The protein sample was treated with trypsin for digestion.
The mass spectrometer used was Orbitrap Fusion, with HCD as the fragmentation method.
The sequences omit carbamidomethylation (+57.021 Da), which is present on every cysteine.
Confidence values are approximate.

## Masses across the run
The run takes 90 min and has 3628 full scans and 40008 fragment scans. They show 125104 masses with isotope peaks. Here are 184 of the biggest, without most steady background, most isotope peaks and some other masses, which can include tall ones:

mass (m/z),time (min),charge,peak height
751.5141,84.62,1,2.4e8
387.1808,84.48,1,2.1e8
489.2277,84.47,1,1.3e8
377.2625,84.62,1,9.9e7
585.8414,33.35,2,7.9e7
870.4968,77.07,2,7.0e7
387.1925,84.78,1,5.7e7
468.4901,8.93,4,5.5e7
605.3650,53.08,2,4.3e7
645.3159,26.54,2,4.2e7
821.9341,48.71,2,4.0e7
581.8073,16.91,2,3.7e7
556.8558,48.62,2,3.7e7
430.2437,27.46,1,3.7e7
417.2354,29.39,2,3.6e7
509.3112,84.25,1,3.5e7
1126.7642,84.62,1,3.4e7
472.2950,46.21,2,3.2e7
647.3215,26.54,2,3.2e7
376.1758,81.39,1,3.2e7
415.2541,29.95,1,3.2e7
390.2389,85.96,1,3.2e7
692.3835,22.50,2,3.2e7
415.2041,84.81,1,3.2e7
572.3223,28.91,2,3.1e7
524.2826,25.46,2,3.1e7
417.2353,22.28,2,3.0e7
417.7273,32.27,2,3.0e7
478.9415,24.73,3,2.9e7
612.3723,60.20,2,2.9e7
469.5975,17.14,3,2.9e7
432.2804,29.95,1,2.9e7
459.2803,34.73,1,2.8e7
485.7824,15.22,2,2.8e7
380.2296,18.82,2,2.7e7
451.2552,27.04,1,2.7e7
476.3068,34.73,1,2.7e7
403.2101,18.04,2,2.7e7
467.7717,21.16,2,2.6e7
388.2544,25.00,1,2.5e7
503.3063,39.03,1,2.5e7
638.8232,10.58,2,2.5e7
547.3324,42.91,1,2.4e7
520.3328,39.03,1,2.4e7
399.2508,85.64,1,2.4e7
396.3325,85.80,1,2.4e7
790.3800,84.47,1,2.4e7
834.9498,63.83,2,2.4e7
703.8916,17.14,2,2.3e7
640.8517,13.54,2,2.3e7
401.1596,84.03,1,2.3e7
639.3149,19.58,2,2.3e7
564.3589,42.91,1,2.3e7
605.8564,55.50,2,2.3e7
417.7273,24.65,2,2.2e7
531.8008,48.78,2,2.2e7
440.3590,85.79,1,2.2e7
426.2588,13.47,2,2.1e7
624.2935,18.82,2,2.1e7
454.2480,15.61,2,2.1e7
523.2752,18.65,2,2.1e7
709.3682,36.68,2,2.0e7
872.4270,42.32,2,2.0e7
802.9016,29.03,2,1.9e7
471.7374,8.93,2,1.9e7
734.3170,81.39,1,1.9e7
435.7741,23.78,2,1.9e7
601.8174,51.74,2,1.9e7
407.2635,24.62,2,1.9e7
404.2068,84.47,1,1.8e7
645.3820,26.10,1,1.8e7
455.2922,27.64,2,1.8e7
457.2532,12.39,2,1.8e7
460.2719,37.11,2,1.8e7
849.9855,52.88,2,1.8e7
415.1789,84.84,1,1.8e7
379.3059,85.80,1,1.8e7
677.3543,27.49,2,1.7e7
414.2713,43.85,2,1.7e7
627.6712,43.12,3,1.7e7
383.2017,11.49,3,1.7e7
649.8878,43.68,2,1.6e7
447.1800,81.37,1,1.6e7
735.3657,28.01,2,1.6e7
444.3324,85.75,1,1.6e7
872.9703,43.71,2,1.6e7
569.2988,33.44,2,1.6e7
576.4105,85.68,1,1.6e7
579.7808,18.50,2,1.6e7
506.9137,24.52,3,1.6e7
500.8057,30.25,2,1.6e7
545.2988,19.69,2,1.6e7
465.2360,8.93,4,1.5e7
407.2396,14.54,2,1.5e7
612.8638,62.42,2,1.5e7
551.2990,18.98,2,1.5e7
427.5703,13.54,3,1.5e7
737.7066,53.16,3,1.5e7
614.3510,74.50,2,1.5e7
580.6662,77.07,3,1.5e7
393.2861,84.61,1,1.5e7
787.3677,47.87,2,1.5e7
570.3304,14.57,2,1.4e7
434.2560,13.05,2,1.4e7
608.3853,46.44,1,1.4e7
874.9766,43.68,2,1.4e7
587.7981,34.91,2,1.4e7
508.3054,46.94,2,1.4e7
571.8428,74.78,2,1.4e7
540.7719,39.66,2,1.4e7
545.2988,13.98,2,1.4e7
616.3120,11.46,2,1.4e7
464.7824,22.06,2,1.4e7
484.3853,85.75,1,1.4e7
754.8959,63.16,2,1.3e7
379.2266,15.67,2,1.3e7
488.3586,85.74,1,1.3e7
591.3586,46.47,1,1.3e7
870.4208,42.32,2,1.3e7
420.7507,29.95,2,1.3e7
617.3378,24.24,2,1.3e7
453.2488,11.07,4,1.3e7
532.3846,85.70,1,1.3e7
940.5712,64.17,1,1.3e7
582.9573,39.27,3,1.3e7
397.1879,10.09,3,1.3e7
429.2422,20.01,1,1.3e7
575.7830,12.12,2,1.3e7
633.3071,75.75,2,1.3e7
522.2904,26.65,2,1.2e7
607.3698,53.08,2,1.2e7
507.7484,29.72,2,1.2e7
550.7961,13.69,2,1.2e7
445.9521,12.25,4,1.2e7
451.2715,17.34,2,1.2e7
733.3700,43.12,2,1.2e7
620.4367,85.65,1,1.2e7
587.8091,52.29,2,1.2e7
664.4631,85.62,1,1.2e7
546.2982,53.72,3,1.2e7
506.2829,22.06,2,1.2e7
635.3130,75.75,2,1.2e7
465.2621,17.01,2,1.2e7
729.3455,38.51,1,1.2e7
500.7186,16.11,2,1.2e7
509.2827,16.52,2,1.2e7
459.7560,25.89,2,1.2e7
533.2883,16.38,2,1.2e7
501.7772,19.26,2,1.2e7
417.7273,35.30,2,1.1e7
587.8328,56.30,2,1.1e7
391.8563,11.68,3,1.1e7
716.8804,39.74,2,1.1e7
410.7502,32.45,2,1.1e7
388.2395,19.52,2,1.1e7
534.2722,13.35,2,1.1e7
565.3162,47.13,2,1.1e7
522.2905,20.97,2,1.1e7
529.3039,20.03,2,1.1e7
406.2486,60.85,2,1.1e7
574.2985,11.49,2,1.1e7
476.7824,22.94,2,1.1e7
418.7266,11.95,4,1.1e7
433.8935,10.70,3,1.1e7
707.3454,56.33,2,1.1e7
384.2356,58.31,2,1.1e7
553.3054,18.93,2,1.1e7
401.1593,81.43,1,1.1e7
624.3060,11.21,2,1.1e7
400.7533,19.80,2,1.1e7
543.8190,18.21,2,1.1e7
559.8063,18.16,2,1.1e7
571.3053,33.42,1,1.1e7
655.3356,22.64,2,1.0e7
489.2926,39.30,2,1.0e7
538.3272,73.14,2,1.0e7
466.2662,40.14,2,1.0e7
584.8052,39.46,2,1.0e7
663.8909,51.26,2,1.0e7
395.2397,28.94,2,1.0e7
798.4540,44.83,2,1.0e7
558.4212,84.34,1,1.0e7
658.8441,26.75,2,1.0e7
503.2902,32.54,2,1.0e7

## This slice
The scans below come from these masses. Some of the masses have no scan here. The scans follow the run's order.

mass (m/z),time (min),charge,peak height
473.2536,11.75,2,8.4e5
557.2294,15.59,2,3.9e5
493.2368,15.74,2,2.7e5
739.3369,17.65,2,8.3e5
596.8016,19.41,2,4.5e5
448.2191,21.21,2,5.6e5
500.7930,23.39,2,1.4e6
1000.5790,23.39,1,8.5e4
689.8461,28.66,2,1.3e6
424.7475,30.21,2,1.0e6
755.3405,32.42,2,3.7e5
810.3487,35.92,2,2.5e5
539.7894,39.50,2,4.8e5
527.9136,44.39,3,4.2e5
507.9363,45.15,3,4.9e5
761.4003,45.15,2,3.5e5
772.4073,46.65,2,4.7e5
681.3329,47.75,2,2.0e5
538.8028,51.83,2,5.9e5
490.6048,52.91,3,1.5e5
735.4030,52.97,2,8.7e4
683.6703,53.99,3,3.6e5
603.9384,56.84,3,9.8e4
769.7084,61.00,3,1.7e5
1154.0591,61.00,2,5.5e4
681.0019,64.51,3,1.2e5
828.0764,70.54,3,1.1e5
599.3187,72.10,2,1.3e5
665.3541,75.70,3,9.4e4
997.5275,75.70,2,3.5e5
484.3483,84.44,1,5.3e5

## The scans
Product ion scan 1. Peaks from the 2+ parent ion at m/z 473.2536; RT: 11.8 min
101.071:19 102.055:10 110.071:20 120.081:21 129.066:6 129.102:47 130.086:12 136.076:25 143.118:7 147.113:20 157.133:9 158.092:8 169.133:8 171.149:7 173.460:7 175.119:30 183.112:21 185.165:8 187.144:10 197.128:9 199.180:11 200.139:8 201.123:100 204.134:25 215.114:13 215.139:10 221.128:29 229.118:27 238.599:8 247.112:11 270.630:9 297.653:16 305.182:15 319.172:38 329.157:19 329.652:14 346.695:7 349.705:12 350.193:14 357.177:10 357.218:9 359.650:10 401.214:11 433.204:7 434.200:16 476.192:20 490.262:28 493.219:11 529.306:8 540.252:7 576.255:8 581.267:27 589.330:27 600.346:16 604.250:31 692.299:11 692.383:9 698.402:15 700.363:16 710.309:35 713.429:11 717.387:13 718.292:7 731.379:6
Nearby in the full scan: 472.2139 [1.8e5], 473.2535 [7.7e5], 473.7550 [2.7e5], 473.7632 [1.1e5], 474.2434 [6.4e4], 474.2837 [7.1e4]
Fragment assignments: y1 at 147.11 | y2 at 204.13 | y3 at 305.18 | y5 at 490.26 | y6 at 589.33 | y7 at 717.39 | b2 at 229.12 | b3 at 357.18 | y1-H2O at 129.10 | y1-NH3 at 130.09 | y7-NH3 at 700.36 | y7-H2O^2 at 350.19 | a2 at 201.12 | imm(Q) at 101.07
Proposed peptides:
  DLQVGQTGK (confidence 0.99)

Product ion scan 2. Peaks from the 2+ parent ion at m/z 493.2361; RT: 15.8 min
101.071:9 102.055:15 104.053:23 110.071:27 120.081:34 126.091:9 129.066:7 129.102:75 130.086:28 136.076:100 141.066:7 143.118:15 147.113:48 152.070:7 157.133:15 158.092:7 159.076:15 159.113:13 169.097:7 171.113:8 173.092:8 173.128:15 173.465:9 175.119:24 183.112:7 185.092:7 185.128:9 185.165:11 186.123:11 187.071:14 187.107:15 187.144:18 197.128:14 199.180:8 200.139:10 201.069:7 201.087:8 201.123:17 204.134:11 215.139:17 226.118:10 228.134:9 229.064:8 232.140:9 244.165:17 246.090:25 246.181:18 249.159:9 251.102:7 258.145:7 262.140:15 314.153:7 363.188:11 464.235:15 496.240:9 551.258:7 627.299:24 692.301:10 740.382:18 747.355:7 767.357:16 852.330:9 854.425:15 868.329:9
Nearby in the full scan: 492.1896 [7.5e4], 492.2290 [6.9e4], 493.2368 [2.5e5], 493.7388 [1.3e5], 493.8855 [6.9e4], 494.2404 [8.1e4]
Fragment assignments: y1 at 147.11 | y2 at 262.14 | y3 at 363.19 | y4 at 464.24 | y5 at 627.30 | y5^2 at 314.15 | y6 at 740.38 | y7 at 854.43 | b2 at 246.09 | y1-H2O at 129.10 | y1-NH3 at 130.09 | b2-NH3 at 229.06 | imm(M) at 104.05 | imm(Y) at 136.08
Proposed peptides:
  MNIYTTDK (confidence 0.99)

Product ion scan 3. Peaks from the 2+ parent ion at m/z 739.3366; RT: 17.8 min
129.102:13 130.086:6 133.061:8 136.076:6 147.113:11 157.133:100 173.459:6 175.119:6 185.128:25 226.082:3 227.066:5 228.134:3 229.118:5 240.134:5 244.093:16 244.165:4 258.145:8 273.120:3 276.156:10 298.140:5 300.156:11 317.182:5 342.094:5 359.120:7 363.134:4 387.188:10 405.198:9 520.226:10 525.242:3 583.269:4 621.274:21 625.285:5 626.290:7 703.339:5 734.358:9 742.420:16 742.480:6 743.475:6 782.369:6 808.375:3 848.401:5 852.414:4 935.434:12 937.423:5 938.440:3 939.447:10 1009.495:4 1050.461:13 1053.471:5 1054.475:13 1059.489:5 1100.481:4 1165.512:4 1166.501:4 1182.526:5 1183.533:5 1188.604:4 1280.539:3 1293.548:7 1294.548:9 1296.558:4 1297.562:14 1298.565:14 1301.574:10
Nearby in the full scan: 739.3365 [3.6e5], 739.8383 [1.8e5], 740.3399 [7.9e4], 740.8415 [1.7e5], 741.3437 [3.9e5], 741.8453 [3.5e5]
Fragment assignments: y1 at 147.11 | y2 at 276.16 | y3 at 405.20 | y4 at 520.23 | y5 at 621.27 | y6 at 734.36 | y7 at 848.40 | y8 at 935.43 | y9 at 1050.46 | y11 at 1293.55 | b2 at 185.13 | b3 at 300.16 | y1-H2O at 129.10 | y1-NH3 at 130.09 | y2-H2O at 258.15 | y3-H2O at 387.19 | a2 at 157.13 | int(NL) at 228.13 | int(ID) at 229.12 | int(DQ) at 244.09 | int(DQD) at 359.12 | y11 M+1 at 1294.55
Proposed peptides:
  AIDQDSNLTDEEK (confidence 0.99)

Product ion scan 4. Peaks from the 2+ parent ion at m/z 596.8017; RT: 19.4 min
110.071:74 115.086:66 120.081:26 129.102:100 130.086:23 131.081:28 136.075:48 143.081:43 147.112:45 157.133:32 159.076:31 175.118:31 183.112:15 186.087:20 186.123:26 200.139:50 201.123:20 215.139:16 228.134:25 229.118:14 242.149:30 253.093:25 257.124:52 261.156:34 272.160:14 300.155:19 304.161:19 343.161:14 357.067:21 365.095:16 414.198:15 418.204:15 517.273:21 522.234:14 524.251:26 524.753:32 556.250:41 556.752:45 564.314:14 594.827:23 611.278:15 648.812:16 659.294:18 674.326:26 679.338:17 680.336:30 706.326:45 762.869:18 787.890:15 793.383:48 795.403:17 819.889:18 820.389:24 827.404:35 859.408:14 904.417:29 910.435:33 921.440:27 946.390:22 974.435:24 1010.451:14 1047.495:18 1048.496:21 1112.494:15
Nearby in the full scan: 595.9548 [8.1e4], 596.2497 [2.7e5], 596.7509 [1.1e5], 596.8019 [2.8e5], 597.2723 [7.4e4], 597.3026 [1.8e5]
Fragment assignments: y1 at 147.11 | y2 at 261.16 | y5 at 564.31 | y6 at 679.34 | y7 at 793.38 | y8 at 921.44 | b2 at 159.08 | b3 at 272.16 | y1-H2O at 129.10 | y1-NH3 at 130.09 | y8-NH3 at 904.42 | b6-H2O at 611.28 | a2 at 131.08 | imm(F) at 120.08
Proposed peptides:
  SALQNDGFVNK (confidence 0.99)

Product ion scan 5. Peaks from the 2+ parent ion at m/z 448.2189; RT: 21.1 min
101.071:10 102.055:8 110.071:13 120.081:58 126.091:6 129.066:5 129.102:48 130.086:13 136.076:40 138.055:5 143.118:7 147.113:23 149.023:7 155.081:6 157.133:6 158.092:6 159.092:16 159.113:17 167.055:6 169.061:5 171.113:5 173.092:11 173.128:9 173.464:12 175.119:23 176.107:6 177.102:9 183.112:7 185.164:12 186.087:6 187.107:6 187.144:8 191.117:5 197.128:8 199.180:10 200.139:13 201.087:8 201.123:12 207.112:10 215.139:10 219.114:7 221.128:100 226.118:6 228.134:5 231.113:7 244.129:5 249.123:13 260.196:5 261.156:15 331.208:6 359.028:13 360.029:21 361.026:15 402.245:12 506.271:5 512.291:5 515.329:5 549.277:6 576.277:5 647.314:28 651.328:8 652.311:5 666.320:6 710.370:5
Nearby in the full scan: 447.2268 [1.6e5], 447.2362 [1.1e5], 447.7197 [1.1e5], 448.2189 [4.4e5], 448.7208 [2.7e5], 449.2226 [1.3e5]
Fragment assignments: y1 at 147.11 | y2 at 261.16 | y4 at 576.28 | y5 at 647.31 | b2 at 249.12 | y1-H2O at 129.10 | y1-NH3 at 130.09 | y2-NH3 at 244.13 | b2-H2O at 231.11 | a2 at 221.13 | imm(E) at 102.06 | imm(F) at 120.08 | imm(W) at 159.09
Proposed peptides:
  TFAEWNK (confidence 0.50)

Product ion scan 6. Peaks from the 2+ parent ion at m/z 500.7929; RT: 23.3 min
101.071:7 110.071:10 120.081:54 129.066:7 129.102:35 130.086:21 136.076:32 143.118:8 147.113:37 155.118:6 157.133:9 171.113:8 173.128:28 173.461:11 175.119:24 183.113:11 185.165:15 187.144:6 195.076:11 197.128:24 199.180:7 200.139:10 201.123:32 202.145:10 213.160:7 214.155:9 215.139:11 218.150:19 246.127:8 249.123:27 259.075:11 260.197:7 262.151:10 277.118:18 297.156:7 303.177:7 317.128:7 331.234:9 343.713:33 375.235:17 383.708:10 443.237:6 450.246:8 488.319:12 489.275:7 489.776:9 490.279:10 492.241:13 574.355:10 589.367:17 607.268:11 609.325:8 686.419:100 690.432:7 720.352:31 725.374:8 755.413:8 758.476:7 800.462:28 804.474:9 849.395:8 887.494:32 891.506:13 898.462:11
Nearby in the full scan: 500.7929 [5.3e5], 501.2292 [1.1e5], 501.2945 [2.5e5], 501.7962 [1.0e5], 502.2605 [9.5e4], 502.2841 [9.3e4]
Fragment assignments: y1 at 175.12 | y2 at 262.15 | y3 at 375.24 | y4 at 488.32 | y5 at 589.37 | y6 at 686.42 | y6^2 at 343.71 | y7 at 800.46 | y8 at 887.49 | b2 at 201.12 | b2-H2O at 183.11 | b3-H2O at 297.16 | b6-NH3 at 609.33 | a2 at 173.13
Proposed peptides:
  ISNPTILSR (confidence 0.99)

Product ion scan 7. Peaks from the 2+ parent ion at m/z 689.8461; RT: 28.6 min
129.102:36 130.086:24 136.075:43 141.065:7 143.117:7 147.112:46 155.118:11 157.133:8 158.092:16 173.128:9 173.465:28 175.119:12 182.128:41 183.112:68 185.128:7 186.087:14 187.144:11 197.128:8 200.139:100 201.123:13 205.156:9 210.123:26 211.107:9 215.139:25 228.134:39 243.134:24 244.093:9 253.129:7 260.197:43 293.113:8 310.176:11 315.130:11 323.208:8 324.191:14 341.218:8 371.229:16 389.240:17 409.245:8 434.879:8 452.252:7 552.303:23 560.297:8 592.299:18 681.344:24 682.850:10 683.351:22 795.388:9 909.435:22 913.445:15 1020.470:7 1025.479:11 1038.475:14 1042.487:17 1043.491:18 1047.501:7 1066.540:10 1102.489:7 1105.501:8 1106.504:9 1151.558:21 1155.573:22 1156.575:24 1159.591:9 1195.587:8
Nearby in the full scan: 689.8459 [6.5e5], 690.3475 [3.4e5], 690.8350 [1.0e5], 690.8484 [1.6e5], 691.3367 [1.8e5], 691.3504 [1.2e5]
Fragment assignments: y1 at 147.11 | y2 at 260.20 | y3 at 389.24 | y4 at 552.30 | y5 at 681.34 | y6 at 795.39 | y7 at 909.44 | y8 at 1038.48 | y9 at 1151.56 | b2 at 228.13 | b3 at 341.22 | y1-H2O at 129.10 | y1-NH3 at 130.09 | y3-H2O at 371.23 | y8-H2O at 1020.47 | b2-H2O at 210.12 | b2-NH3 at 211.11 | b3-H2O at 323.21 | b3-NH3 at 324.19 | b4-H2O at 452.25 | a2 at 200.14 | int(LE-CO) at 215.14 | int(LE) at 243.13 | int(EN) at 244.09 | int(EY) at 293.11 | imm(Y) at 136.08
Proposed peptides:
  QVLENNEYELK (confidence 0.99)
Another precursor seems to contribute: NAETDEVNVVYK, charge 2, m/z 690.84; its peaks: b2 at 186.09 | y2 at 310.18 | b3 at 315.13 | y3 at 409.25 | y9 at 1066.54 | y10 at 1195.59

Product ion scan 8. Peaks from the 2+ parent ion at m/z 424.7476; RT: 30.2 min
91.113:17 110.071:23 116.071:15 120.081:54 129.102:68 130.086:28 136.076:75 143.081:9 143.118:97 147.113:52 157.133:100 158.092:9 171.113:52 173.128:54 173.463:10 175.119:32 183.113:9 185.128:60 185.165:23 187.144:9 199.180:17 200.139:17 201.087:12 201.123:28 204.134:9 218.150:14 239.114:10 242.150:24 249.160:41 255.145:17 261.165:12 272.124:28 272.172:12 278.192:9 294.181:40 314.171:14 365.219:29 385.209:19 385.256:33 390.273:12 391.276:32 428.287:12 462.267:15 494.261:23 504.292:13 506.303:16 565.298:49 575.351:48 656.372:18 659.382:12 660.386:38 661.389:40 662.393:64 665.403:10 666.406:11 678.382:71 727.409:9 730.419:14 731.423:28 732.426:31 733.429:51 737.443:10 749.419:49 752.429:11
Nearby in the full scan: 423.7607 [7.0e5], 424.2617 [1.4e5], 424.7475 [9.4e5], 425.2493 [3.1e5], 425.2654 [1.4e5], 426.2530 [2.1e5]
Fragment assignments: y1 at 147.11 | y2 at 294.18 | y3 at 365.22 | y4 at 494.26 | y5 at 565.30 | y6 at 678.38 | y7 at 749.42 | b2 at 171.11 | y1-H2O at 129.10 | y1-NH3 at 130.09 | a2 at 143.12 | int(AEA) at 272.12 | int(LAE) at 314.17 | int(ALAE) at 385.21 | imm(F) at 120.08
Proposed peptides:
  VALAEAFK (confidence 0.99)

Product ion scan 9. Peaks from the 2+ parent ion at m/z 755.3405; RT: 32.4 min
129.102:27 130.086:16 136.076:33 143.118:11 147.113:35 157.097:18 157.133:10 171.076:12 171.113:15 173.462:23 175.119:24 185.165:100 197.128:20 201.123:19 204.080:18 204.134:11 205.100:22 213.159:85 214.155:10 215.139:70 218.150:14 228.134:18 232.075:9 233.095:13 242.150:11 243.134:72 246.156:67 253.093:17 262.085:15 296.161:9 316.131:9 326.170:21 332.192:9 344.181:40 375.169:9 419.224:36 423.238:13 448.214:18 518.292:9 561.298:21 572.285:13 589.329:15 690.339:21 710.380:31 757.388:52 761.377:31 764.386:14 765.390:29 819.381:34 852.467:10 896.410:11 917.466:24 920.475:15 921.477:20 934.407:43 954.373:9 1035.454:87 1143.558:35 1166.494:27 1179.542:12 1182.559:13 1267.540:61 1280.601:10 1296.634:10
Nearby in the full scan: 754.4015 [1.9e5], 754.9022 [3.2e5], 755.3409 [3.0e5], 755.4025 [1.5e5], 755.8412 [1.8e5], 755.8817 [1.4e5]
Fragment assignments: no assignments
Proposed peptides: none found

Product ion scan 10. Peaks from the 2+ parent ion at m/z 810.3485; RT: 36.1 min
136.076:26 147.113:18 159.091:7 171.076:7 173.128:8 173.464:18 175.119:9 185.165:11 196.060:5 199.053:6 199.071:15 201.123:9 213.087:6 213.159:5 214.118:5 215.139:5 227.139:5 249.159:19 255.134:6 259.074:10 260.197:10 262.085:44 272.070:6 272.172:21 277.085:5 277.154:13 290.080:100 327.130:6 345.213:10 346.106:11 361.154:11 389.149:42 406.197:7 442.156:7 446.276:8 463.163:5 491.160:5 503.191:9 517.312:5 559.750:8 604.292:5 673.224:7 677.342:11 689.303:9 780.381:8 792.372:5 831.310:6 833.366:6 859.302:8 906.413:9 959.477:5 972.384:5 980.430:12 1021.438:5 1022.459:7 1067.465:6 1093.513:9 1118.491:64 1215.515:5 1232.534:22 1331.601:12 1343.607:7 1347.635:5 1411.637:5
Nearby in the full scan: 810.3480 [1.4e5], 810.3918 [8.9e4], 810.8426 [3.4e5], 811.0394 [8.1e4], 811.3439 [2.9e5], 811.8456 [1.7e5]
Fragment assignments: y1 at 147.11 | y3 at 345.21 | y6 at 604.29 | y8 at 833.37 | y9 at 980.43 | y10 at 1093.51 | y12 at 1343.61 | b2 at 277.09 | b2-CH4SO at 213.09 | b2-H2O at 259.07 | b3-H2O at 346.11 | imm(Y) at 136.08
Proposed peptides:
  EM[Oxidation]SYLFNDGSDPTK (confidence 0.99)

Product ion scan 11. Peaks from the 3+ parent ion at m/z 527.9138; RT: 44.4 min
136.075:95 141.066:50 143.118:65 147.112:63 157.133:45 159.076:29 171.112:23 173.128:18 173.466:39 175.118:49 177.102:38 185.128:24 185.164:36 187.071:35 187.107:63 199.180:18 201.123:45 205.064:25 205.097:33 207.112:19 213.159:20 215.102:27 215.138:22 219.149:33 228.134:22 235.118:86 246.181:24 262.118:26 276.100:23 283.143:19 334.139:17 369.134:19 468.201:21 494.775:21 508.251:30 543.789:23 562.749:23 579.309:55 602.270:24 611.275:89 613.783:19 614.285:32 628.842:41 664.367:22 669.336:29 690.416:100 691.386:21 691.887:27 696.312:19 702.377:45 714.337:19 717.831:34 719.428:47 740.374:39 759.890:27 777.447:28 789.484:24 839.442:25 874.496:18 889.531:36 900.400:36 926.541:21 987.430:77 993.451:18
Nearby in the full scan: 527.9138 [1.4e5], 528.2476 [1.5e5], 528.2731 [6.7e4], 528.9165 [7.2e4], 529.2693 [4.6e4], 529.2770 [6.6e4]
Fragment assignments: y1 at 175.12 | y4 at 508.25 | y6 at 696.31 | y8 at 900.40 | y9 at 987.43 | y10^2 at 562.75 | y11^2 at 611.28 | y14^2 at 717.83 | b2 at 205.10 | b3 at 262.12 | y11-H2O^2 at 602.27 | a2 at 177.10 | int(GFE) at 334.14
Proposed peptides:
  FGGVPHSGFGMGFER (confidence 0.99)

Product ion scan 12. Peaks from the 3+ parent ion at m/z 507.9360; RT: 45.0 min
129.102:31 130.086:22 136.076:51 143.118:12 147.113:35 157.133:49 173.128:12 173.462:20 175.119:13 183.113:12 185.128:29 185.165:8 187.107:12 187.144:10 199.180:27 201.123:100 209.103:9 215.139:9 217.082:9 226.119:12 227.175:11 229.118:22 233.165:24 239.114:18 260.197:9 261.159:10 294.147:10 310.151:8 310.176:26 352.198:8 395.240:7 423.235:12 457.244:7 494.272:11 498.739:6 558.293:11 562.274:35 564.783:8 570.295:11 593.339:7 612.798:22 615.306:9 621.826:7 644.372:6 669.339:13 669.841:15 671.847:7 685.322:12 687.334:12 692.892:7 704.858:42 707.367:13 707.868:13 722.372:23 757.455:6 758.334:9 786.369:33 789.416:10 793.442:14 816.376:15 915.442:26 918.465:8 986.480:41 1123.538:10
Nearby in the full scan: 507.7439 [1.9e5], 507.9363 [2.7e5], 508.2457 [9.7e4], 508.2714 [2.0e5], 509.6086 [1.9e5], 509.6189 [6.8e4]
Fragment assignments: y1 at 147.11 | y2 at 310.18 | y3 at 457.24 | y4 at 558.29 | y5 at 687.33 | y6 at 816.38 | y7 at 915.44 | y8 at 986.48 | y9 at 1123.54 | y9^2 at 562.27 | y10^2 at 612.80 | y11^2 at 669.34 | y12^2 at 704.86 | b2 at 185.13 | y1-H2O at 129.10 | y1-NH3 at 130.09 | a2 at 157.13 | int(IT-CO) at 187.14 | int(VE-CO) at 201.12 | int(HA) at 209.10 | int(IT) at 215.14 | int(VE) at 229.12 | int(TH) at 239.11 | int(THA) at 310.15 | int(ITH) at 352.20 | int(AITH) at 423.24 | imm(Y) at 136.08 | y11^2 M+1 at 669.84
Proposed peptides:
  IAITHAVEETFYK (confidence 0.99)

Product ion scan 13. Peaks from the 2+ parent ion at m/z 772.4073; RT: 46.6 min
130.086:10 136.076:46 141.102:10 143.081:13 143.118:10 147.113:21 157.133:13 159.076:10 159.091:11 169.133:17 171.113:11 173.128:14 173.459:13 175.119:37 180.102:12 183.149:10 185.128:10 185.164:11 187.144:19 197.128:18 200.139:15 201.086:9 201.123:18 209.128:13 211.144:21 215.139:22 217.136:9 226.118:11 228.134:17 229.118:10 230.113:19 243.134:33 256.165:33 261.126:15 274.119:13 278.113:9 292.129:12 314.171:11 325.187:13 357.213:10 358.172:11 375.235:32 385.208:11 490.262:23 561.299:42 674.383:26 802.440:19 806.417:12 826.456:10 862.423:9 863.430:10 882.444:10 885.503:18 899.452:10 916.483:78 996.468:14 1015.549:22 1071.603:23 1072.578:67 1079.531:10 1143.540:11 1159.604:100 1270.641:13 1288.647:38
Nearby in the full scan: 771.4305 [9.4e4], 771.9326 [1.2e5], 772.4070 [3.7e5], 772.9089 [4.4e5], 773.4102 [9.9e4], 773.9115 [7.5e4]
Fragment assignments: y1 at 175.12 | y3 at 375.24 | y4 at 490.26 | y5 at 561.30 | y6 at 674.38 | y7 at 802.44 | y8 at 916.48 | y9 at 1015.55 | y10 at 1072.58 | y11 at 1159.60 | y12 at 1288.65 | b2 at 143.08 | b3 at 256.17 | b4 at 385.21 | y8-NH3 at 899.45 | a4 at 357.21 | int(AL-CO) at 157.13 | int(TV-CO) at 173.13 | int(AL) at 185.13 | int(TV) at 201.12 | int(LE-CO) at 215.14 | int(LE) at 243.13 | int(ALE) at 314.17 | int(SGVN) at 358.17
Proposed peptides:
  AALESGVNQLADTVR (confidence 0.99)

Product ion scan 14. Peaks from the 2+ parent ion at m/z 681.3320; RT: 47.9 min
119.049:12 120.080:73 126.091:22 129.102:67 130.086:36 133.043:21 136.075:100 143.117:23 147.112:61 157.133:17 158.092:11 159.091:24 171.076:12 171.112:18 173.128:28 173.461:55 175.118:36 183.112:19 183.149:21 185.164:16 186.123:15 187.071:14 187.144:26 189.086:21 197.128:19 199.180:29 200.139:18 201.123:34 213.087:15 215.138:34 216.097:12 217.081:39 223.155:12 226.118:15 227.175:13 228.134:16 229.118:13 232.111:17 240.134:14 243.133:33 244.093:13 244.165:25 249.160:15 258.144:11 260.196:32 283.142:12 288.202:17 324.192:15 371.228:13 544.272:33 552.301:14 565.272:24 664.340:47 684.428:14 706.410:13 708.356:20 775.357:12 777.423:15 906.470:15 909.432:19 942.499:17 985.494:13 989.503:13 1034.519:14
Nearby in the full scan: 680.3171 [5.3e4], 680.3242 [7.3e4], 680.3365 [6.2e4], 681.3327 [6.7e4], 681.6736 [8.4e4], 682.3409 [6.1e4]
Compared with scan 7, the neutral mass is about 17.03 Da lighter. Recurring here: that scan's y1, y2, y4 and y7. Moved by the same mass: that scan's b3 to 324.19.
Fragment assignments: y1 at 147.11 | y2 at 260.20 | y4 at 552.30 | y7 at 909.43 | b3 at 324.19 | y1-H2O at 129.10 | y1-NH3 at 130.09 | y3-H2O at 371.23 | a2 at 183.11 | imm(Y) at 136.08
Proposed peptides:
  [Gln->pyro-Glu]-QVLENNEYELK (confidence 0.99)

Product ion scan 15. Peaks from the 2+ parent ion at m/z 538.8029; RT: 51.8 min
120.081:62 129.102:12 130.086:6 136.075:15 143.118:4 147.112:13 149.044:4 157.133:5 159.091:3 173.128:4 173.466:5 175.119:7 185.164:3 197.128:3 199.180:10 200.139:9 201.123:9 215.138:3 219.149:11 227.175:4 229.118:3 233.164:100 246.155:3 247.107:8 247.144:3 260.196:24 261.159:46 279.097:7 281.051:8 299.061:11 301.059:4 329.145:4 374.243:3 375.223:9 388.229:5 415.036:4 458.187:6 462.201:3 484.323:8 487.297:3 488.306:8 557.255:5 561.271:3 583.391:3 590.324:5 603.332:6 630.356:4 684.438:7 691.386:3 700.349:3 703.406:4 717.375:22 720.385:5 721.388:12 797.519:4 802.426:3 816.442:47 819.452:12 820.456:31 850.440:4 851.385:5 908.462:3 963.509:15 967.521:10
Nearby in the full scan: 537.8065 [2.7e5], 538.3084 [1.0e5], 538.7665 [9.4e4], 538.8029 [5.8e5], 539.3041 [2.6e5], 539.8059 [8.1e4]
Fragment assignments: y1 at 147.11 | y2 at 260.20 | y3 at 375.22 | y4 at 488.31 | y5 at 603.33 | y6 at 717.38 | y7 at 816.44 | y8 at 963.51 | b2 at 261.16 | y1-H2O at 129.10 | y1-NH3 at 130.09 | y6-NH3 at 700.35 | a2 at 233.16 | int(DL-CO) at 201.12 | int(FV-CO) at 219.15 | int(DL) at 229.12 | int(FV) at 247.14 | int(VND) at 329.15 | int(NDLD) at 458.19 | imm(F) at 120.08
Proposed peptides:
  LFVNDLDLK (confidence 0.99)

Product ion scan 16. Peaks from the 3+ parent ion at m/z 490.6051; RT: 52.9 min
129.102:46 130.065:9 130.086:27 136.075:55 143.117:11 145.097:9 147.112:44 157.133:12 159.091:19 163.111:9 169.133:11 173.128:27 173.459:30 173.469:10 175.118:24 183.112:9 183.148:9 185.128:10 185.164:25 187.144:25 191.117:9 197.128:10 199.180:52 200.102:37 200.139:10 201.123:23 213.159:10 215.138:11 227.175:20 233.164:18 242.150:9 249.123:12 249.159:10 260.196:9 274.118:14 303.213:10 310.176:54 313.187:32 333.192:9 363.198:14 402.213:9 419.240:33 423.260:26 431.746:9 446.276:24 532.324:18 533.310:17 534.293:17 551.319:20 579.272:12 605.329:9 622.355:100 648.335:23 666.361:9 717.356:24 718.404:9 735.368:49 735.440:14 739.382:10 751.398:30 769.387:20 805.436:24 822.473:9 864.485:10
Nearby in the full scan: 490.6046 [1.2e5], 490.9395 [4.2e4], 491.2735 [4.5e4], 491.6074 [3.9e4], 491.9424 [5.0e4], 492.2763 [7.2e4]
Fragment assignments: y1 at 147.11 | y2 at 310.18 | y3 at 423.26 | y4 at 551.32 | y5 at 622.36 | y6 at 735.44 | y7 at 822.47 | b3 at 333.19 | b4 at 446.28 | b5 at 533.31 | b6 at 648.34 | b7 at 735.37 | y1-H2O at 129.10 | y1-NH3 at 130.09 | y4-NH3 at 534.29 | y5-NH3 at 605.33 | b7-H2O at 717.36 | int(IA-CO) at 157.13 | int(LS-CO) at 173.13 | int(LS-H2O) at 183.11 | int(IA) at 185.13 | int(AQ) at 200.10 | int(LS) at 201.12 | int(QI) at 242.15 | int(IAQ) at 313.19 | imm(Y) at 136.08
Proposed peptides:
  KGFLSDSIAQIYK (confidence 0.99)

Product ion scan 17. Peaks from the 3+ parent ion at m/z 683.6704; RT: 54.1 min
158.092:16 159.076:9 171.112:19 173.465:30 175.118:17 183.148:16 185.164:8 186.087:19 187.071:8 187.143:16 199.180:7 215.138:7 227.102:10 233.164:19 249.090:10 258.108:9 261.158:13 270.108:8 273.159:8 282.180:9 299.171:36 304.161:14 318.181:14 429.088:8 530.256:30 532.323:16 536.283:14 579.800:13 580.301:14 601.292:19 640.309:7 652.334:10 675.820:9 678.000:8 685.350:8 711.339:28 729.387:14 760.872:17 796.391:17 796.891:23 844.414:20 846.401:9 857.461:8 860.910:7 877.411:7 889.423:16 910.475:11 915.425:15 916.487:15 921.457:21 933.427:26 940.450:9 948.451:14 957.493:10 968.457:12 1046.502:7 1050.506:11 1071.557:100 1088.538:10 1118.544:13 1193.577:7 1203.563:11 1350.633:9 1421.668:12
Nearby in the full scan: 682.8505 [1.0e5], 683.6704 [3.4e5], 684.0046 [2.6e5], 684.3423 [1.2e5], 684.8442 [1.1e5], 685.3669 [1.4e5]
Fragment assignments: y1 at 175.12 | y2 at 304.16 | y4 at 530.26 | y5 at 601.29 | y6 at 729.39 | y7 at 844.41 | y8 at 957.49 | y9 at 1088.54 | y10 at 1203.56 | y11 at 1350.63 | y11^2 at 675.82 | y12 at 1421.67 | y12^2 at 711.34 | y13^2 at 760.87 | y14^2 at 796.39 | y15^2 at 860.91 | y16^2 at 889.42 | y18^2 at 968.46 | b2 at 171.11 | y1-NH3 at 158.09 | int(GEA) at 258.11 | int(VAF) at 318.18 | y14^2 M+1 at 796.89
Proposed peptides:
  LGTGEAVAFDMIDKAPEER (confidence 0.99)

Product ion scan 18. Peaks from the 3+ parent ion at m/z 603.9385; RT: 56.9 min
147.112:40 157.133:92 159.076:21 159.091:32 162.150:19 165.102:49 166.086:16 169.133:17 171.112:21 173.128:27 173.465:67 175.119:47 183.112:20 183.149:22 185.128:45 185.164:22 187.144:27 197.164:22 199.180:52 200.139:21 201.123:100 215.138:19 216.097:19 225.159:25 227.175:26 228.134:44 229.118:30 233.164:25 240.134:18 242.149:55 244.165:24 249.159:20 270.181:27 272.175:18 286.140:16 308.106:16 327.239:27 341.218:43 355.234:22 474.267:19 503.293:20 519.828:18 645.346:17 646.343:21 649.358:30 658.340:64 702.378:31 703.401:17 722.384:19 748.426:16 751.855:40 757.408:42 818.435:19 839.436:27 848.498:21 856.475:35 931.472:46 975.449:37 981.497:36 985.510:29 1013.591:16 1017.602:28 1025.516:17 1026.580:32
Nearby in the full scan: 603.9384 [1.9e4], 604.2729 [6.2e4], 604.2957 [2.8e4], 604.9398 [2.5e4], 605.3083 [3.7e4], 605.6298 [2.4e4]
Fragment assignments: y1 at 175.12 | y4 at 474.27 | y6 at 702.38 | y7 at 839.44 | y8 at 1025.52 | y13^2 at 751.86 | b2 at 308.11 | imm(W) at 159.09
Proposed peptides:
  FCSGADFWHVEGLER (confidence 0.90)

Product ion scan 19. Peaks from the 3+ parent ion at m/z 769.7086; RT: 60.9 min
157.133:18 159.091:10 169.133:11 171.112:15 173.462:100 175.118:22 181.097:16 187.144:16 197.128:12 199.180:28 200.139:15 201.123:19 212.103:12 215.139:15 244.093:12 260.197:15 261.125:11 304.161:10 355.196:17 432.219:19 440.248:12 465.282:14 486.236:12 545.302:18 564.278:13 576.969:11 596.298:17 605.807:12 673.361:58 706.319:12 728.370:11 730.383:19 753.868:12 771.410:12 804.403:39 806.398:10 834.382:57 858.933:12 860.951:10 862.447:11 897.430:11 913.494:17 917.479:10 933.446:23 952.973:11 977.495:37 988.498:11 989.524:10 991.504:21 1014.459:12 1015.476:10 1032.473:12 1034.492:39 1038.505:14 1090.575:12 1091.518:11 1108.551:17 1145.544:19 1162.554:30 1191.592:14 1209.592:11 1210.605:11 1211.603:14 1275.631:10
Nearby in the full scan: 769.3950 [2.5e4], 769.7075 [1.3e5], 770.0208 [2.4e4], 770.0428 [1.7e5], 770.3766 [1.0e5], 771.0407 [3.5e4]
Fragment assignments: y1 at 175.12 | y2 at 304.16 | y3 at 432.22 | y4 at 545.30 | y6 at 673.36 | y7 at 804.40 | y8 at 933.45 | y9 at 1034.49 | y10 at 1162.55 | y11 at 1275.63 | b5 at 486.24 | b7 at 706.32 | b8 at 834.38 | b10 at 1032.47 | y13-H2O^2 at 728.37 | b10-H2O at 1014.46 | int(PSAV) at 355.20 | int(QPTL) at 440.25
Proposed peptides:
  MPSAVGYQPTLQTEMGALQER (confidence 0.99)

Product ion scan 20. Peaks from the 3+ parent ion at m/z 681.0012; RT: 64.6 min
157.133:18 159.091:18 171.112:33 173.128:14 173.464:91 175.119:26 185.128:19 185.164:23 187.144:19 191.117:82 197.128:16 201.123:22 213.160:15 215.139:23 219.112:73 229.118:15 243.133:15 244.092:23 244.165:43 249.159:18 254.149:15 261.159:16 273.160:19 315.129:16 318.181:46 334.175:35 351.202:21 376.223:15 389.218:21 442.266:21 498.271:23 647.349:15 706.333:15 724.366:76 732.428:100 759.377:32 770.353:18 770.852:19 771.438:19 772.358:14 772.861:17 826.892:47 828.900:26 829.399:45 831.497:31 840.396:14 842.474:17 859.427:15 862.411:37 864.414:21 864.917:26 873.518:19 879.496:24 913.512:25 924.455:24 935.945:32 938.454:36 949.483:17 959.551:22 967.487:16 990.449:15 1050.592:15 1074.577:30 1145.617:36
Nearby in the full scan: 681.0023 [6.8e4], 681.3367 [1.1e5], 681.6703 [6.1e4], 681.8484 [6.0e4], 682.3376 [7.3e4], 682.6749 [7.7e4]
Fragment assignments: y3 at 351.20 | y4 at 498.27 | y6 at 724.37 | y8 at 967.49 | y13^2 at 770.35 | y14^2 at 826.89 | y15^2 at 862.41 | y16^2 at 935.95 | b2 at 171.11 | b3 at 318.18 | b4 at 389.22 | y3-NH3 at 334.18 | y8-H2O at 949.48 | int(ENA) at 315.13 | y13^2 M+1 at 770.85
Proposed peptides:
  GIFALEENAEKDPEFGFK (confidence 0.90)

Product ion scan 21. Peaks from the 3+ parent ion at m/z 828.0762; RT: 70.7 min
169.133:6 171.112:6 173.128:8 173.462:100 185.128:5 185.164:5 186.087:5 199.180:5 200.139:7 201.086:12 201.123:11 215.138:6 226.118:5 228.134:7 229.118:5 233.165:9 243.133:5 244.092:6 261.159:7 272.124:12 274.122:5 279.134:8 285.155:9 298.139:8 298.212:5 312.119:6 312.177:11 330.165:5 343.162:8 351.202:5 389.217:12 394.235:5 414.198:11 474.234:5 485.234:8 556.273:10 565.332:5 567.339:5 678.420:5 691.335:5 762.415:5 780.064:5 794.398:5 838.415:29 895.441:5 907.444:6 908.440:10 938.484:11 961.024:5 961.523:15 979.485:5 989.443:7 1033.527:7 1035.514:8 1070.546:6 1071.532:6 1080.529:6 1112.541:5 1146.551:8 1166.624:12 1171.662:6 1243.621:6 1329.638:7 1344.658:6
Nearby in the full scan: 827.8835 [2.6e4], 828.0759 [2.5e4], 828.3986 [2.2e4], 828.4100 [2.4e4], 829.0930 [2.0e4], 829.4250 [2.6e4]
Fragment assignments: no assignments
Proposed peptides: unknown

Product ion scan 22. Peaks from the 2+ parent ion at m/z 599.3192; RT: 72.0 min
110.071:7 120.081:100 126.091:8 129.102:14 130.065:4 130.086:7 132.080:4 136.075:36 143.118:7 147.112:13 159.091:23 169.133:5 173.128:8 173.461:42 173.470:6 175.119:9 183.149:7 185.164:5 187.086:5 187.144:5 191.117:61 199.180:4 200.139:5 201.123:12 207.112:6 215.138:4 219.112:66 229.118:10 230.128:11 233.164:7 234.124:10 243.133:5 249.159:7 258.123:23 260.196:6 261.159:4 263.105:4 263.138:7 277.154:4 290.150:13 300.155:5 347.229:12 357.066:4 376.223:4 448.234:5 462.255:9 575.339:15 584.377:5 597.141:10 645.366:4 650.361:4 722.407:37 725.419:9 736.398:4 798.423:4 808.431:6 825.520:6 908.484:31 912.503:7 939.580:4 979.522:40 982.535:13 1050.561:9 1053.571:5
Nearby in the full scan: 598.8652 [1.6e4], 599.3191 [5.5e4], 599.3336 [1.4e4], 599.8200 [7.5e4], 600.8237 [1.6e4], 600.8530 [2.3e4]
Fragment assignments: y1 at 147.11 | y2 at 260.20 | y3 at 347.23 | y4 at 462.26 | y5 at 575.34 | y6 at 722.41 | y7 at 908.48 | y8 at 979.52 | y9 at 1050.56 | b2 at 219.11 | b3 at 290.15 | y1-H2O at 129.10 | y1-NH3 at 130.09 | a2 at 191.12 | int(SI-CO) at 173.13 | int(SI) at 201.12 | int(ID) at 229.12 | int(AW-CO) at 230.13 | int(FI-CO) at 233.16 | int(AW) at 258.12 | int(FI) at 261.16 | imm(F) at 120.08 | imm(W) at 159.09
Proposed peptides:
  FAAWFIDSIK (confidence 0.99)

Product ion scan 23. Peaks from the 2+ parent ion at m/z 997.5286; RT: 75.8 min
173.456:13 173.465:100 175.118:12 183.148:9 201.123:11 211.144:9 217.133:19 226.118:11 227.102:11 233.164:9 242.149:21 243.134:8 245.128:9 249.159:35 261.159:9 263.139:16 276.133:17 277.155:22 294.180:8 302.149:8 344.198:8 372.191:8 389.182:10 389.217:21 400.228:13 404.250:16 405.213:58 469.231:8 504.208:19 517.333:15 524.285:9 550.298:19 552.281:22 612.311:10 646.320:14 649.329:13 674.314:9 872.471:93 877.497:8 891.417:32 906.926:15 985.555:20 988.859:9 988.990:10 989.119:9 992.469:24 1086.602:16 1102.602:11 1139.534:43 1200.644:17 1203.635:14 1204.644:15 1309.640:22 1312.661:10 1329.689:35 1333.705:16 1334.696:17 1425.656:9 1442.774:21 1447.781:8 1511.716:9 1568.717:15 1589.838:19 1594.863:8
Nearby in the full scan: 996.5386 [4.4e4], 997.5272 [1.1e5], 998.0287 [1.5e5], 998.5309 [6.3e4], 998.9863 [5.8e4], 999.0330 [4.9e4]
Fragment assignments: y4 at 404.25 | y5 at 517.33 | y8 at 872.47 | y9 at 985.56 | y10 at 1086.60 | y11 at 1200.64 | y12 at 1329.69 | y13 at 1442.77 | y14 at 1589.84 | b2 at 277.16 | b3 at 405.21 | b4 at 552.28 | y12-NH3 at 1312.66 | b7-NH3 at 891.42 | b8-NH3 at 992.47 | a2 at 249.16 | a4 at 524.29 | int(LQF) at 389.22 | int(LPEE) at 469.23
Proposed peptides:
  YLQFIENTLPEELSGIK (confidence 0.99)

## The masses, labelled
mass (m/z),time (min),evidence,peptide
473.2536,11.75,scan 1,DLQVGQTGK
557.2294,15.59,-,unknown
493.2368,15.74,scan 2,MNIYTTDK
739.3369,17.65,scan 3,AIDQDSNLTDEEK
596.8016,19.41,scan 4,SALQNDGFVNK
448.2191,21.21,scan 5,TFAEWNK (uncertain)
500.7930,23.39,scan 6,ISNPTILSR
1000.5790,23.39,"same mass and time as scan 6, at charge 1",ISNPTILSR
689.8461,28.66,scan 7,QVLENNEYELK
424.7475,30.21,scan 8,VALAEAFK
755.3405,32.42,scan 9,unknown
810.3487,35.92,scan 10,EM[Oxidation]SYLFNDGSDPTK
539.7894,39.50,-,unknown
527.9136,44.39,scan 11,FGGVPHSGFGMGFER
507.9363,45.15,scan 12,IAITHAVEETFYK
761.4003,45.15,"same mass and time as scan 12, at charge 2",IAITHAVEETFYK
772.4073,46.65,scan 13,AALESGVNQLADTVR
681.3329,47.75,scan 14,[Gln->pyro-Glu]-QVLENNEYELK
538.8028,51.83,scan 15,LFVNDLDLK
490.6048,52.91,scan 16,KGFLSDSIAQIYK
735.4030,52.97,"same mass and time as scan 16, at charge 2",KGFLSDSIAQIYK
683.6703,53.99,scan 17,LGTGEAVAFDMIDKAPEER
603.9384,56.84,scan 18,FCSGADFWHVEGLER
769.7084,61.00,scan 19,MPSAVGYQPTLQTEMGALQER
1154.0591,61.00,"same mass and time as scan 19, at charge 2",MPSAVGYQPTLQTEMGALQER
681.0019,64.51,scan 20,GIFALEENAEKDPEFGFK
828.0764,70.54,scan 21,unknown
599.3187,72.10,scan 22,FAAWFIDSIK
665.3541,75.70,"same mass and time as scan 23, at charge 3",YLQFIENTLPEELSGIK
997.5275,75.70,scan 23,YLQFIENTLPEELSGIK
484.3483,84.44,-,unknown